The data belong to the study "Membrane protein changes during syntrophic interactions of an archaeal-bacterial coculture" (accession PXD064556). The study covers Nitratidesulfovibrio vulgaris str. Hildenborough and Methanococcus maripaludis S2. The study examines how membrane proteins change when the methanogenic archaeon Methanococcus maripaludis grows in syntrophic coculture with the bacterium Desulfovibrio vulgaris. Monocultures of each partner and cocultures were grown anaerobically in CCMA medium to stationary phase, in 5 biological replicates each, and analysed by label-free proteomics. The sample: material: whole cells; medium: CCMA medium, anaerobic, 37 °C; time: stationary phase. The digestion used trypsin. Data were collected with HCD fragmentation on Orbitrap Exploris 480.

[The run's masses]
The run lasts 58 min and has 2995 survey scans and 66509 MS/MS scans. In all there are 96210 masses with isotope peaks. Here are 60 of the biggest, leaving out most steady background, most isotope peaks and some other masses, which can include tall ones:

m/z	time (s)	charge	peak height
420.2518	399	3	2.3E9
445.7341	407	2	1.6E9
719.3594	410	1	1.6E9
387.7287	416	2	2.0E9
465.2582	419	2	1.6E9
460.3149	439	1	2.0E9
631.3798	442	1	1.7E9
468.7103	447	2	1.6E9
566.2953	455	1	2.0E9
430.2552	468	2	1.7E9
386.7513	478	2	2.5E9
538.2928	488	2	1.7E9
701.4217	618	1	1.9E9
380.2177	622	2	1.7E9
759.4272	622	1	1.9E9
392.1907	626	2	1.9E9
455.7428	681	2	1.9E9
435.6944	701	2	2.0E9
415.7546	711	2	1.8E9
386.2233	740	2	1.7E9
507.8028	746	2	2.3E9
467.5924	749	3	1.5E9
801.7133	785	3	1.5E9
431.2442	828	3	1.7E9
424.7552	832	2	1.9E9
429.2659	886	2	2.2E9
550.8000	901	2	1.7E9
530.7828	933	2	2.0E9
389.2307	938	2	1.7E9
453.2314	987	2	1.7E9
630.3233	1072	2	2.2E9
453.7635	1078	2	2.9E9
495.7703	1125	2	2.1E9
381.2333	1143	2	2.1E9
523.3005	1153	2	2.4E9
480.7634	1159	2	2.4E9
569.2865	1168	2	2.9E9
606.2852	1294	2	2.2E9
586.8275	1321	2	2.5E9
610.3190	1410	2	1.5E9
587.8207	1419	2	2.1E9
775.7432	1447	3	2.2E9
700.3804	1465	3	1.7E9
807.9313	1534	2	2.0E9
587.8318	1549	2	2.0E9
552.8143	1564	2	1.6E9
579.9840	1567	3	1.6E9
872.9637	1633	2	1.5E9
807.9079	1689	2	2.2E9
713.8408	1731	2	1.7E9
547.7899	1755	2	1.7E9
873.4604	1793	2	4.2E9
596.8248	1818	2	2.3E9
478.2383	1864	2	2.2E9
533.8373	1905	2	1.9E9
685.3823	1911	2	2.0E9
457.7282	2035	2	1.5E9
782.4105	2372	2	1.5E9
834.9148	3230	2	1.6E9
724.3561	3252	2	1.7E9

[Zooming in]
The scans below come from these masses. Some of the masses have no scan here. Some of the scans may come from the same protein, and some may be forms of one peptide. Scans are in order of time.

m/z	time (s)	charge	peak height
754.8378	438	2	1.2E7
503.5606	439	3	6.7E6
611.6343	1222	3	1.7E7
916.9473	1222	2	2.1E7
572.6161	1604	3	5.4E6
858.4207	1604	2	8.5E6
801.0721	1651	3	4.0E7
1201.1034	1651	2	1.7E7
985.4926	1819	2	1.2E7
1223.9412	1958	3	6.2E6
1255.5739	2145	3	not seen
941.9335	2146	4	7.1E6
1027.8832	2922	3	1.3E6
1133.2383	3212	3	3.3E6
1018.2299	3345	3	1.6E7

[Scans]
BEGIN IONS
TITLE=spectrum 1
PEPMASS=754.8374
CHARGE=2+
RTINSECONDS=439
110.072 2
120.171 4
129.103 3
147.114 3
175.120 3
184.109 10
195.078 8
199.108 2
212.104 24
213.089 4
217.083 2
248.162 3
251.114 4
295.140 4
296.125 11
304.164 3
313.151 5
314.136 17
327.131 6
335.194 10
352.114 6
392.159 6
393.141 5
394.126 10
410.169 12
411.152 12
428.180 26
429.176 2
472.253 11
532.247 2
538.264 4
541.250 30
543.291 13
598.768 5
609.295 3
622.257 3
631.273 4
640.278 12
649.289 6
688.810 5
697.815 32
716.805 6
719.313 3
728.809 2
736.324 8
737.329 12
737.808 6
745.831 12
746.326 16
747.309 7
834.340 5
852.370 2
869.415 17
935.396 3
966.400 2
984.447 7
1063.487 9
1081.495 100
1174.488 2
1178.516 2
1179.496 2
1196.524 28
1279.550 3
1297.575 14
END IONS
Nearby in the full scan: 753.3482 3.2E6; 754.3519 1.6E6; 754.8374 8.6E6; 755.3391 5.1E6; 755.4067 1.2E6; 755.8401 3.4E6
Assignment: NPTDPDNPDAHSTK, probability 0.99
Fragment annotation: [(147.114, "y1"), (248.162, "y2"), (335.194, "y3"), (472.253, "y4"), (543.291, "y5"), (869.415, "y8"), (984.447, "y9"), (1081.495, "y10"), (541.250, "y10++"), (1196.524, "y11"), (598.768, "y11++"), (1297.575, "y12"), (649.289, "y12++"), (697.815, "y13++"), (212.104, "b2"), (313.151, "b3"), (428.180, "b4"), (1174.488, "b11"), (129.103, "y1-H2O"), (1063.487, "y10-H2O"), (532.247, "y10-H2O++"), (1178.516, "y11-H2O"), (1179.496, "y11-NH3"), (1279.550, "y12-H2O"), (640.278, "y12-H2O++"), (688.810, "y13-H2O++"), (195.078, "b2-NH3"), (295.140, "b3-H2O"), (296.125, "b3-NH3"), (410.169, "b4-H2O"), (411.152, "b4-NH3"), (184.109, "a2"), (745.831, "parent-H2O++"), (746.326, "parent-NH3++"), (199.108, "int. PT"), (213.089, "int. DP"), (217.083, "int. TD"), (314.136, "int. PTD"), (327.131, "int. PDN"), (110.072, "imm(H)")]

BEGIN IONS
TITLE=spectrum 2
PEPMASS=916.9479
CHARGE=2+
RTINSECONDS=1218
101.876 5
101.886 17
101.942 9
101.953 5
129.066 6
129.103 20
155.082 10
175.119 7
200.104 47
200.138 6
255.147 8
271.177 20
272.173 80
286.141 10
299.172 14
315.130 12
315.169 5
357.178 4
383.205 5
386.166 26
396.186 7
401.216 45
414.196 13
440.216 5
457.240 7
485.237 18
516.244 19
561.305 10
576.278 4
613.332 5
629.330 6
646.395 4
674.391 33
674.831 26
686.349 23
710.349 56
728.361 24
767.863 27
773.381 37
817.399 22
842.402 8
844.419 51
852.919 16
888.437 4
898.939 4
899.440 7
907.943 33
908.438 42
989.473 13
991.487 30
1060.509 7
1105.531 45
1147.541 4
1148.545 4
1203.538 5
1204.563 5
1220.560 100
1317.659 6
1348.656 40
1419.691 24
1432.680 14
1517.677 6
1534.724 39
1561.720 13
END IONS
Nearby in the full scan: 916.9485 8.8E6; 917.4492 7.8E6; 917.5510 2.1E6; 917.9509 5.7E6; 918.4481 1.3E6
Assignment: GAAVDAKDNFASGIDEPR, probability 0.99
Fragment annotation: [(175.119, "y1"), (272.173, "y2"), (401.216, "y3"), (516.244, "y4"), (629.330, "y5"), (686.349, "y6"), (773.381, "y7"), (844.419, "y8"), (991.487, "y9"), (1105.531, "y10"), (1220.560, "y11"), (1348.656, "y12"), (674.831, "y12++"), (1419.691, "y13"), (710.349, "y13++"), (1534.724, "y14"), (767.863, "y14++"), (817.399, "y15++"), (852.919, "y16++"), (888.437, "y17++"), (129.066, "b2"), (200.104, "b3"), (299.172, "b4"), (414.196, "b5"), (485.237, "b6"), (613.332, "b7"), (728.361, "b8"), (842.402, "b9"), (989.473, "b10"), (1060.509, "b11"), (1147.541, "b12"), (1204.563, "b13"), (1317.659, "b14"), (1432.680, "b15"), (1561.720, "b16"), (255.147, "y2-NH3"), (383.205, "y3-H2O"), (1203.538, "y11-NH3"), (396.186, "b5-H2O"), (271.177, "a4"), (457.240, "a6"), (907.943, "parent-H2O++"), (908.438, "parent-NH3++"), (286.141, "int. AVD"), (315.169, "int. DAK"), (357.178, "int. AAVD"), (1148.545, "b12 isotope")]

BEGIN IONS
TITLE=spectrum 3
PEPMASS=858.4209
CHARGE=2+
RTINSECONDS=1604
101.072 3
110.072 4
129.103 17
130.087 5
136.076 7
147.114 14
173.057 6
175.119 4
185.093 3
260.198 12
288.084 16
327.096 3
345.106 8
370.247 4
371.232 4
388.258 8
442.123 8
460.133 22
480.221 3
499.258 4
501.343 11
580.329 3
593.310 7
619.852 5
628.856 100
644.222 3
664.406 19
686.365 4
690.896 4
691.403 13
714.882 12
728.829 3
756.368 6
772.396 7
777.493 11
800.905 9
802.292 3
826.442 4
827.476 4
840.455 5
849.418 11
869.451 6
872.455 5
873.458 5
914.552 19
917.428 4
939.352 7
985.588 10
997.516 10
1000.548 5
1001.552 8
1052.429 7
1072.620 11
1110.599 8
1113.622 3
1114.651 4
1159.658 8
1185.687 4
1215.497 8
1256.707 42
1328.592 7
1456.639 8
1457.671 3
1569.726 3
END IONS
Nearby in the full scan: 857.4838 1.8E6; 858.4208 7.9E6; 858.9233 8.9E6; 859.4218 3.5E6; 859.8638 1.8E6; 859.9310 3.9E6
Assignment: DGDGDPSSAHLYLQLK, probability 0.99
Fragment annotation: [(147.114, "y1"), (260.198, "y2"), (388.258, "y3"), (501.343, "y4"), (664.406, "y5"), (777.493, "y6"), (914.552, "y7"), (985.588, "y8"), (1072.620, "y9"), (1159.658, "y10"), (580.329, "y10++"), (1256.707, "y11"), (628.856, "y11++"), (686.365, "y12++"), (714.882, "y13++"), (772.396, "y14++"), (800.905, "y15++"), (173.057, "b2"), (288.084, "b3"), (345.106, "b4"), (460.133, "b5"), (644.222, "b7"), (802.292, "b9"), (939.352, "b10"), (1052.429, "b11"), (1215.497, "b12"), (1328.592, "b13"), (1456.639, "b14"), (728.829, "b14++"), (1569.726, "b15"), (129.103, "y1-H2O"), (130.087, "y1-NH3"), (370.247, "y3-H2O"), (371.232, "y3-NH3"), (619.852, "y11-H2O++"), (327.096, "b4-H2O"), (442.123, "b5-H2O"), (849.418, "parent-H2O++"), (185.093, "int. PS"), (480.221, "int. PSSAH"), (593.310, "int. PSSAHL"), (101.072, "imm(Q)"), (110.072, "imm(H)"), (136.076, "imm(Y)")]

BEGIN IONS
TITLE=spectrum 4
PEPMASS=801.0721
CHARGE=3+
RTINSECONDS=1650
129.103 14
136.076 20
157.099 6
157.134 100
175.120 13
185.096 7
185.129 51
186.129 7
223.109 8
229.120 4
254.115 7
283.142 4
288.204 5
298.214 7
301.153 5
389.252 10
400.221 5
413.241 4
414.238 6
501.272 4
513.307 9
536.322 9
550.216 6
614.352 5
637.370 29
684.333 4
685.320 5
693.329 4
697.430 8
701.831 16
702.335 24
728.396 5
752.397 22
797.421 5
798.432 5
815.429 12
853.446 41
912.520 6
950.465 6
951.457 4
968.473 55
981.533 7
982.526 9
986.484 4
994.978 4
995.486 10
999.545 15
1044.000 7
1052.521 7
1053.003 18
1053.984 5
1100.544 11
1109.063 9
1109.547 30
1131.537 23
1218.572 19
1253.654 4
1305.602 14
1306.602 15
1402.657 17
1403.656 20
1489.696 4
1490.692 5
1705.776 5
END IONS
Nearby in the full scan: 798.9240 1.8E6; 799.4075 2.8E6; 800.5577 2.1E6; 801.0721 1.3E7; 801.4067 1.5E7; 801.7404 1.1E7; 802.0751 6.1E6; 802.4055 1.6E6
Assignment: AIIDGKVTNSPSSYDTDTFTIR, probability 0.99
Fragment annotation: [(175.120, "y1"), (288.204, "y2"), (389.252, "y3"), (536.322, "y4"), (637.370, "y5"), (752.397, "y6"), (853.446, "y7"), (968.473, "y8"), (1131.537, "y9"), (1218.572, "y10"), (1305.602, "y11"), (1402.657, "y12"), (701.831, "y12++"), (1489.696, "y13"), (994.978, "y18++"), (185.129, "b2"), (298.214, "b3"), (413.241, "b4"), (697.430, "b7"), (912.520, "b9"), (999.545, "b10"), (950.465, "y8-H2O"), (981.533, "b10-H2O"), (982.526, "b10-NH3"), (1253.654, "b13-NH3"), (157.134, "a2"), (229.120, "int. ID"), (301.153, "int. DGK"), (400.221, "int. DGKV"), (414.238, "int. IDGK"), (550.216, "int. PSSYD"), (136.076, "imm(Y)"), (702.335, "y12++ isotope"), (1306.602, "y11 isotope"), (1403.656, "y12 isotope"), (1490.692, "y13 isotope")]

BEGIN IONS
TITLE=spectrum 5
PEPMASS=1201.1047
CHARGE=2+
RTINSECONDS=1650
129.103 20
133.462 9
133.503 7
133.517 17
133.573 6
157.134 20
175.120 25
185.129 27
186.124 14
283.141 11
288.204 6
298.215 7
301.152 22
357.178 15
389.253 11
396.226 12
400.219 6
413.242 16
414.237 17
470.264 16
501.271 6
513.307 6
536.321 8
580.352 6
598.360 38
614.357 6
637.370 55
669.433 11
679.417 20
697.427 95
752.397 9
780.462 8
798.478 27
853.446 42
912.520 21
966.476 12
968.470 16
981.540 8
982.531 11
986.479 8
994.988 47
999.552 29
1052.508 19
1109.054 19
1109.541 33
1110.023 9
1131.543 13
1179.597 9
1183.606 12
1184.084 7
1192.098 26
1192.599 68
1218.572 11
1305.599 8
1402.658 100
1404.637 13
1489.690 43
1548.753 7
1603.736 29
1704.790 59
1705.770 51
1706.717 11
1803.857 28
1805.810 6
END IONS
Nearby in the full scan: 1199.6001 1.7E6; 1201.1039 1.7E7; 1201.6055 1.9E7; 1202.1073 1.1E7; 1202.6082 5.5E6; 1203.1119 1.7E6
The same neutral mass as scan 4, in a different charge state and at about the same time. The peaks in common include scan 4's y7, y8, y9, y10, y11, y12, y13 and y18++.
Assignment: AIIDGKVTNSPSSYDTDTFTIR, probability 0.99
Fragment annotation: [(175.120, "y1"), (288.204, "y2"), (389.253, "y3"), (536.321, "y4"), (637.370, "y5"), (752.397, "y6"), (853.446, "y7"), (968.470, "y8"), (1131.543, "y9"), (1218.572, "y10"), (1305.599, "y11"), (1402.658, "y12"), (1489.690, "y13"), (1603.736, "y14"), (1704.790, "y15"), (1803.857, "y16"), (966.476, "y17++"), (994.988, "y18++"), (1052.508, "y19++"), (1109.054, "y20++"), (185.129, "b2"), (298.215, "b3"), (413.242, "b4"), (470.264, "b5"), (598.360, "b6"), (697.427, "b7"), (798.478, "b8"), (912.520, "b9"), (999.552, "b10"), (1548.753, "b15"), (986.479, "y18-NH3++"), (580.352, "b6-H2O"), (679.417, "b7-H2O"), (780.462, "b8-H2O"), (981.540, "b10-H2O"), (982.531, "b10-NH3"), (157.134, "a2"), (669.433, "a7"), (1192.098, "parent-H2O++"), (1192.599, "parent-NH3++"), (186.124, "int. GK"), (301.152, "int. DGK"), (400.219, "int. DGKV"), (414.237, "int. IDGK")]

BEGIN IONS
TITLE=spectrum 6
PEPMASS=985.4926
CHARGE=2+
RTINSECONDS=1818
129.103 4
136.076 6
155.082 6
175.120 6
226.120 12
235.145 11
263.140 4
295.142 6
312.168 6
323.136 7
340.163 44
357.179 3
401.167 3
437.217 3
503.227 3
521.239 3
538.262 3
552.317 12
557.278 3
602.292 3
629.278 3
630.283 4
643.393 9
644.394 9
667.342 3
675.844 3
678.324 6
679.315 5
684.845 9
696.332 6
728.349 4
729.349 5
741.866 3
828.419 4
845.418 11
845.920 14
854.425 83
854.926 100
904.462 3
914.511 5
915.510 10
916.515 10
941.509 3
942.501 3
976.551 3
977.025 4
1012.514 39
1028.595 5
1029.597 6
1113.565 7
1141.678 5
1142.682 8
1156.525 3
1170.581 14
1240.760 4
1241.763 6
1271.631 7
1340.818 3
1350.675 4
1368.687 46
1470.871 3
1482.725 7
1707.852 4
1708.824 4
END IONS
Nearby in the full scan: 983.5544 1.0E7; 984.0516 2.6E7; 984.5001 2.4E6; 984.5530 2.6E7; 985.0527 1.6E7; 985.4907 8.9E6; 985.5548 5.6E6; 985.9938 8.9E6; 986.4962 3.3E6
Assignment: YVPGANPTGTPTFDYTIR, probability 0.99
Fragment annotation: [(175.120, "y1"), (552.317, "y4"), (667.342, "y5"), (1012.514, "y8"), (1113.565, "y9"), (557.278, "y9++"), (1170.581, "y10"), (1271.631, "y11"), (1368.687, "y12"), (684.845, "y12++"), (1482.725, "y13"), (741.866, "y13++"), (1707.852, "y16"), (854.425, "y16++"), (263.140, "b2"), (602.292, "b6"), (1350.675, "y12-H2O"), (675.844, "y12-H2O++"), (845.418, "y16-H2O++"), (845.920, "y16-NH3++"), (235.145, "a2"), (155.082, "int. PG"), (226.120, "int. PGA"), (340.163, "int. PGAN"), (357.179, "int. PTGT"), (437.217, "int. PGANP"), (538.262, "int. PGANPT"), (136.076, "imm(Y)"), (854.926, "y16++ isotope")]
Further peaks fit a co-eluting peptide: VGDEVEVVILGVDPDKKR, 2+, precursor 984.05. Ions: b4 401.167, b6 629.278, y5 643.393, b7 728.349, y8 914.511

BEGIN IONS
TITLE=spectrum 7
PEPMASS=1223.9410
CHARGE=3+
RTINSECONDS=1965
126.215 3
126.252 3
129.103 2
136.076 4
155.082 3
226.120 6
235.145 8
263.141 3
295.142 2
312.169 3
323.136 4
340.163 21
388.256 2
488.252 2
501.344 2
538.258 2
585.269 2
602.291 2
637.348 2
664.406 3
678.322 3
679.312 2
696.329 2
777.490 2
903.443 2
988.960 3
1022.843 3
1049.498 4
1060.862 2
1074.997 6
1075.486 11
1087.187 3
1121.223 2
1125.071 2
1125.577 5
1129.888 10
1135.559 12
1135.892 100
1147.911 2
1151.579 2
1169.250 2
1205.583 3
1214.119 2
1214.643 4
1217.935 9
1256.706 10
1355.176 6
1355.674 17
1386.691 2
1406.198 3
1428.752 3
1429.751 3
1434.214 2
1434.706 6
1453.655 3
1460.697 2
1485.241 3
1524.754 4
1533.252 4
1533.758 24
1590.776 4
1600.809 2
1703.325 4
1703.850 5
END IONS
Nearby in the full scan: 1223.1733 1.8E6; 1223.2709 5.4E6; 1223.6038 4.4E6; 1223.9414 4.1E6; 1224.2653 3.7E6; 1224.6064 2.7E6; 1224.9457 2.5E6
Assignment: YVPGANPTGTPTFDYTIRDGDGDPSSAHLYLQLK selected as M+3, probability 0.60 or YVPGAN(+0.98)PTGTPTFDYTIRDGDGDPSSAHLYLQLK selected as M+2, probability 0.25
Fragment annotation (first sequence): [(388.256, "y3"), (501.344, "y4"), (664.406, "y5"), (777.490, "y6"), (1256.706, "y11"), (1428.752, "y13"), (1600.809, "y15"), (1125.071, "y20++"), (1355.176, "y24++"), (1434.214, "y26++"), (1533.252, "y28++"), (1135.559, "y32+++"), (263.141, "b2"), (488.252, "b5"), (602.291, "b6"), (129.103, "y1-H2O"), (1524.754, "y28-NH3++"), (585.269, "b6-NH3"), (235.145, "a2"), (136.076, "imm(Y)"), (1125.577, "y20++ isotope"), (1135.892, "y32+++ isotope"), (1355.674, "y24++ isotope"), (1429.751, "y13 isotope"), (1434.706, "y26++ isotope"), (1533.758, "y28++ isotope")]

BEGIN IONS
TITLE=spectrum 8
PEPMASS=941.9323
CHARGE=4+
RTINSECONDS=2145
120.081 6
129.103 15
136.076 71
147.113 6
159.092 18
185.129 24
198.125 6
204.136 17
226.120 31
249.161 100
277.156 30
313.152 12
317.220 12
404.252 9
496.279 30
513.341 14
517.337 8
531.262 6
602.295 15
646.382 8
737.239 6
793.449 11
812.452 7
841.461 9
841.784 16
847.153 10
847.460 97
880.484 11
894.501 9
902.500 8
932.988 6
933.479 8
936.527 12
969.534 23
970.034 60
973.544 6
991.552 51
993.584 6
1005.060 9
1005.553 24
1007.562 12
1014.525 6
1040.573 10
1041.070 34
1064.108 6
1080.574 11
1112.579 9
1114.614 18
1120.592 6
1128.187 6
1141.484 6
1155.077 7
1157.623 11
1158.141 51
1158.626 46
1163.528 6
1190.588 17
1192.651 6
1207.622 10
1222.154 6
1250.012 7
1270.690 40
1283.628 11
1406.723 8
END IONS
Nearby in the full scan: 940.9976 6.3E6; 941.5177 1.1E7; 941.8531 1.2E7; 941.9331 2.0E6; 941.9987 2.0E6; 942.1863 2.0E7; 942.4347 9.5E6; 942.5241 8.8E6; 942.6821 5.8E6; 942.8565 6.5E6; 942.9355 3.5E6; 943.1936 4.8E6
Assignment: YIYDNDNDWWANDSHVHNVGAASEPTFELSLGK, probability 0.99
Fragment annotation: [(147.113, "y1"), (204.136, "y2"), (317.220, "y3"), (404.252, "y4"), (517.337, "y5"), (646.382, "y6"), (793.449, "y7"), (894.501, "y8"), (991.552, "y9"), (496.279, "y9++"), (1120.592, "y10"), (1207.622, "y11"), (1406.723, "y14"), (1155.077, "y22++"), (1190.588, "y23++"), (1283.628, "y24++"), (1163.528, "y31+++"), (277.156, "b2"), (129.103, "y1-H2O"), (973.544, "y9-H2O"), (249.161, "a2"), (120.081, "imm(F)"), (136.076, "imm(Y)"), (159.092, "imm(W)")]

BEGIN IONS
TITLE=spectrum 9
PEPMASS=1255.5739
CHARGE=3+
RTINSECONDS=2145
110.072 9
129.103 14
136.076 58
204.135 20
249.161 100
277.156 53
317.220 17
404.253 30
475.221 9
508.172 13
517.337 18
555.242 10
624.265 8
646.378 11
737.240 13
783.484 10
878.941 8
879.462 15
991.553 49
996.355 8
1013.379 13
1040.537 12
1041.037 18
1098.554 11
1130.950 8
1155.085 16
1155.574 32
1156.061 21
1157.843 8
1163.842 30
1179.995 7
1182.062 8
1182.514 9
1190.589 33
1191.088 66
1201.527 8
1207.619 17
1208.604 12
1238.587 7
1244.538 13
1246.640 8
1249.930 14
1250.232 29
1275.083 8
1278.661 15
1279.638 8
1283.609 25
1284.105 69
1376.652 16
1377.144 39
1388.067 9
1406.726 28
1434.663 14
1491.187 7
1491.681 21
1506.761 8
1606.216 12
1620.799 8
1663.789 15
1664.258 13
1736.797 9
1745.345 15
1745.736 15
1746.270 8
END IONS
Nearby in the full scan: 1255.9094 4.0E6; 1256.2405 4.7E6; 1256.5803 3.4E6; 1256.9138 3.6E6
Same neutral mass as scan 8, in a different charge state and at about the same time. The peaks in common include that scan's y4, y5, y6, y9, y11, y14, y23++ and y24++.
Assignment: YIYDNDNDWWANDSHVHNVGAASEPTFELSLGK, probability 0.99
Fragment annotation: [(204.135, "y2"), (317.220, "y3"), (404.253, "y4"), (517.337, "y5"), (646.378, "y6"), (991.553, "y9"), (1207.619, "y11"), (1278.661, "y12"), (1406.726, "y14"), (878.941, "y17++"), (1040.537, "y20++"), (1190.589, "y23++"), (1283.609, "y24++"), (1376.652, "y25++"), (1491.187, "y27++"), (277.156, "b2"), (555.242, "b4"), (1013.379, "b8"), (1179.995, "b19++"), (129.103, "y1-H2O"), (1182.062, "y23-NH3++"), (1275.083, "y24-NH3++"), (996.355, "b8-NH3"), (249.161, "a2"), (475.221, "int. EPTF"), (508.172, "int. YDND"), (110.072, "imm(H)"), (136.076, "imm(Y)"), (1041.037, "y20++ isotope"), (1191.088, "y23++ isotope"), (1284.105, "y24++ isotope"), (1377.144, "y25++ isotope"), (1491.681, "y27++ isotope")]

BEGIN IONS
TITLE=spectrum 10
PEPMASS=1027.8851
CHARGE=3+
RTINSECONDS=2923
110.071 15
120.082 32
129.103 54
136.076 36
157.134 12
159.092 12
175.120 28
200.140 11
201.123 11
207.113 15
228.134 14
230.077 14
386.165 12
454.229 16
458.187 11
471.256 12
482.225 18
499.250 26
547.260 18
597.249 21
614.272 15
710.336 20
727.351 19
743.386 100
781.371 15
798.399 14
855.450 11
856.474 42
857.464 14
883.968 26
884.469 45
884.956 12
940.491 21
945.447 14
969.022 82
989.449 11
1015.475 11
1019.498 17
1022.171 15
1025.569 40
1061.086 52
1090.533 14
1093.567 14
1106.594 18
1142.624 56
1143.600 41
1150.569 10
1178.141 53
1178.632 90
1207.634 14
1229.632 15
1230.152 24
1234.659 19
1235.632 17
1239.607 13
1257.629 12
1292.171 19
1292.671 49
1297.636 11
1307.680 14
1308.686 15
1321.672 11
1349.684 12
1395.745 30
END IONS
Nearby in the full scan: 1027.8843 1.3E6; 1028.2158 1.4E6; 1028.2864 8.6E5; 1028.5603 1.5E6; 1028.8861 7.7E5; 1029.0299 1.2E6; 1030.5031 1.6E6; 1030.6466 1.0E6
Assignment: GVDNLDIAYAIGIGSQVSTTHLLPVGWER, probability 0.90
Fragment annotation: [(175.120, "y1"), (547.260, "y4"), (743.386, "y6"), (856.474, "y7"), (1106.594, "y9"), (1308.686, "y11"), (1395.745, "y12"), (855.450, "y15++"), (883.968, "y16++"), (940.491, "y17++"), (969.022, "y18++"), (1025.569, "y19++"), (1061.086, "y20++"), (1142.624, "y21++"), (1178.141, "y22++"), (1234.659, "y23++"), (1292.171, "y24++"), (386.165, "b4"), (499.250, "b5"), (614.272, "b6"), (727.351, "b7"), (798.399, "b8"), (482.225, "b5-NH3"), (597.249, "b6-NH3"), (710.336, "b7-NH3"), (781.371, "b8-NH3"), (1015.475, "b10-NH3"), (129.103, "a2"), (471.256, "a5"), (200.140, "int. NL-CO"), (228.134, "int. NL"), (230.077, "int. DN"), (458.187, "int. DNLD"), (110.071, "imm(H)"), (136.076, "imm(Y)"), (159.092, "imm(W)"), (884.469, "y16++ isotope"), (1292.671, "y24++ isotope")]

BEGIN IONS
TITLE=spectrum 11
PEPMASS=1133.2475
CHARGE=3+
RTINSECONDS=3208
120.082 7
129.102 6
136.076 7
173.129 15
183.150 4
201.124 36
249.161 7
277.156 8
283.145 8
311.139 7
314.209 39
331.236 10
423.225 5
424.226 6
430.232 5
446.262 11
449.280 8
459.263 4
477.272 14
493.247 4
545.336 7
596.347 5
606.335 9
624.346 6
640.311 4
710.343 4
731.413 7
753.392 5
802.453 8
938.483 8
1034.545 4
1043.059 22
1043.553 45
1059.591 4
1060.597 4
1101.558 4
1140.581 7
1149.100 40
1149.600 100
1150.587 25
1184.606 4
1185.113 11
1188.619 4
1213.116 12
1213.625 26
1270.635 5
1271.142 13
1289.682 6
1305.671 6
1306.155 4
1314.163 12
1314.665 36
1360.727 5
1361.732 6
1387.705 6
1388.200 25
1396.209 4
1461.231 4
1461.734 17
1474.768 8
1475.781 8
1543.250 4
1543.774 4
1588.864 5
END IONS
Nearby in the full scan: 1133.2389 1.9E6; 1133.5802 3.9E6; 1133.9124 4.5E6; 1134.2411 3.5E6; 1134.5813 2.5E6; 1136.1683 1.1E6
Assignment: TVLYFFSDGAPDPISEALNATEEKAWVDALK, probability 0.90
Fragment annotation: [(331.236, "y3"), (446.262, "y4"), (545.336, "y5"), (731.413, "y6"), (802.453, "y7"), (1059.591, "y9"), (1188.619, "y10"), (1289.682, "y11"), (1360.727, "y12"), (1474.768, "y13"), (1043.059, "y19++"), (1149.100, "y21++"), (1184.606, "y22++"), (1213.116, "y23++"), (1270.635, "y24++"), (1314.163, "y25++"), (1387.705, "y26++"), (1461.231, "y27++"), (201.124, "b2"), (314.209, "b3"), (477.272, "b4"), (624.346, "b5"), (129.102, "y1-H2O"), (1034.545, "y19-NH3++"), (1140.581, "y21-NH3++"), (459.263, "b4-H2O"), (606.335, "b5-H2O"), (753.392, "b6-H2O"), (173.129, "a2"), (449.280, "a4"), (596.347, "a5"), (249.161, "int. LY-CO"), (277.156, "int. LY"), (283.145, "int. YF-CO"), (311.139, "int. YF"), (423.225, "int. PDPI"), (424.226, "int. LYF"), (120.082, "imm(F)"), (136.076, "imm(Y)"), (1043.553, "y19++ isotope"), (1060.597, "y9 isotope"), (1149.600, "y21++ isotope"), (1213.625, "y23++ isotope"), (1271.142, "y24++ isotope"), (1314.665, "y25++ isotope"), (1361.732, "y12 isotope"), (1475.781, "y13 isotope")]

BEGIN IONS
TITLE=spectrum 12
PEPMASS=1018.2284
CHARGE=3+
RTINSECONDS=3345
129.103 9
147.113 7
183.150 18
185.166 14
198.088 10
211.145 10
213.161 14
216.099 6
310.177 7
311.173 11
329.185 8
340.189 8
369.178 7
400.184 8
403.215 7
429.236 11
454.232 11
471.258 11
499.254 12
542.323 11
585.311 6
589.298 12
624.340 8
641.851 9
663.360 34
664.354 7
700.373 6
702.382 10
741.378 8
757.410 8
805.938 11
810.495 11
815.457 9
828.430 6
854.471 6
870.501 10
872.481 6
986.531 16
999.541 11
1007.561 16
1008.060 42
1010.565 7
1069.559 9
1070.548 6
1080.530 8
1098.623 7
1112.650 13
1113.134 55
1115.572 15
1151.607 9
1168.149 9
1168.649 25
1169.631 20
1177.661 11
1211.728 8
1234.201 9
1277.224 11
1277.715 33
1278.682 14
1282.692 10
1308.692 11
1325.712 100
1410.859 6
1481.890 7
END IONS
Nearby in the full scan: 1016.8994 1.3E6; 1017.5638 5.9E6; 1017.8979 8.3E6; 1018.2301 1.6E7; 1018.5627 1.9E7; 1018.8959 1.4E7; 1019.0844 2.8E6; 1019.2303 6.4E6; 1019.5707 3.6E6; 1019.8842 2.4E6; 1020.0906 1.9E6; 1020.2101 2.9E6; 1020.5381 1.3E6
Assignment: VLTDLSQLESTLLNTVPIEGNLLNNDVK, probability 0.90
Fragment annotation: [(147.113, "y1"), (589.298, "y5"), (702.382, "y6"), (986.531, "y9"), (1115.572, "y10"), (1325.712, "y12"), (663.360, "y12++"), (213.161, "b2"), (429.236, "b4"), (542.323, "b5"), (757.410, "b7"), (870.501, "b8"), (999.541, "b9"), (129.103, "y1-H2O"), (1308.692, "y12-NH3"), (1282.692, "b12-H2O"), (185.166, "a2"), (311.173, "int. LSQ-H2O"), (329.185, "int. LSQ"), (340.189, "int. PIE"), (624.340, "int. PIEGNL")]
Further peaks fit a co-eluting peptide: NAAADIAAKLEGLVLAIPMR, 2+, precursor 1019.09. Ions: y3 403.215, y11 1211.728, y13 1410.859, y14 1481.890

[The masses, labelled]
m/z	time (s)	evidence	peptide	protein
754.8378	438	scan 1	NPTDPDNPDAHSTK	Hemolysin-type calcium-binding repeat protein (Q72DB7)
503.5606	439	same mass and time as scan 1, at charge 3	NPTDPDNPDAHSTK	Hemolysin-type calcium-binding repeat protein (Q72DB7)
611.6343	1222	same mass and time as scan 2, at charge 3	GAAVDAKDNFASGIDEPR	Hemolysin-type calcium-binding repeat protein (Q72DB7)
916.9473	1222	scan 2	GAAVDAKDNFASGIDEPR	Hemolysin-type calcium-binding repeat protein (Q72DB7)
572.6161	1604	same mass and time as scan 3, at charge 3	DGDGDPSSAHLYLQLK	Hemolysin-type calcium-binding repeat protein (Q72DB7)
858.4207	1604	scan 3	DGDGDPSSAHLYLQLK	Hemolysin-type calcium-binding repeat protein (Q72DB7)
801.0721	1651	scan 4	AIIDGKVTNSPSSYDTDTFTIR	Hemolysin-type calcium-binding repeat protein (Q72DB7)
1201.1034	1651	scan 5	AIIDGKVTNSPSSYDTDTFTIR	Hemolysin-type calcium-binding repeat protein (Q72DB7)
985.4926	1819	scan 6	YVPGANPTGTPTFDYTIR	Hemolysin-type calcium-binding repeat protein (Q72DB7)
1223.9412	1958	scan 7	YVPGANPTGTPTFDYTIRDGDGDPSSAHLYLQLK selected as M+3 (uncertain)	Hemolysin-type calcium-binding repeat protein (Q72DB7)
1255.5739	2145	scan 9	YIYDNDNDWWANDSHVHNVGAASEPTFELSLGK	Hemolysin-type calcium-binding repeat protein (Q72DB7)
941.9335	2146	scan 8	YIYDNDNDWWANDSHVHNVGAASEPTFELSLGK	Hemolysin-type calcium-binding repeat protein (Q72DB7)
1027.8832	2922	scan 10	GVDNLDIAYAIGIGSQVSTTHLLPVGWER	Hemolysin-type calcium-binding repeat protein (Q72DB7)
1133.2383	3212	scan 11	TVLYFFSDGAPDPISEALNATEEKAWVDALK	Hemolysin-type calcium-binding repeat protein (Q72DB7)
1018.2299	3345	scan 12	VLTDLSQLESTLLNTVPIEGNLLNNDVK	Hemolysin-type calcium-binding repeat protein (Q72DB7)

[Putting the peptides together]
- Scans 1, 2, 3, 4, 5, 6, 7, 8, 9, 10, 11 and 12: 10 peptides of Hemolysin-type calcium-binding repeat protein (DVU_1012, Q72DB7, Nitratidesulfovibrio vulgaris). These scans cover residues 2352-2453, 2529-2613 and 2640-2661 of its 3038 residues.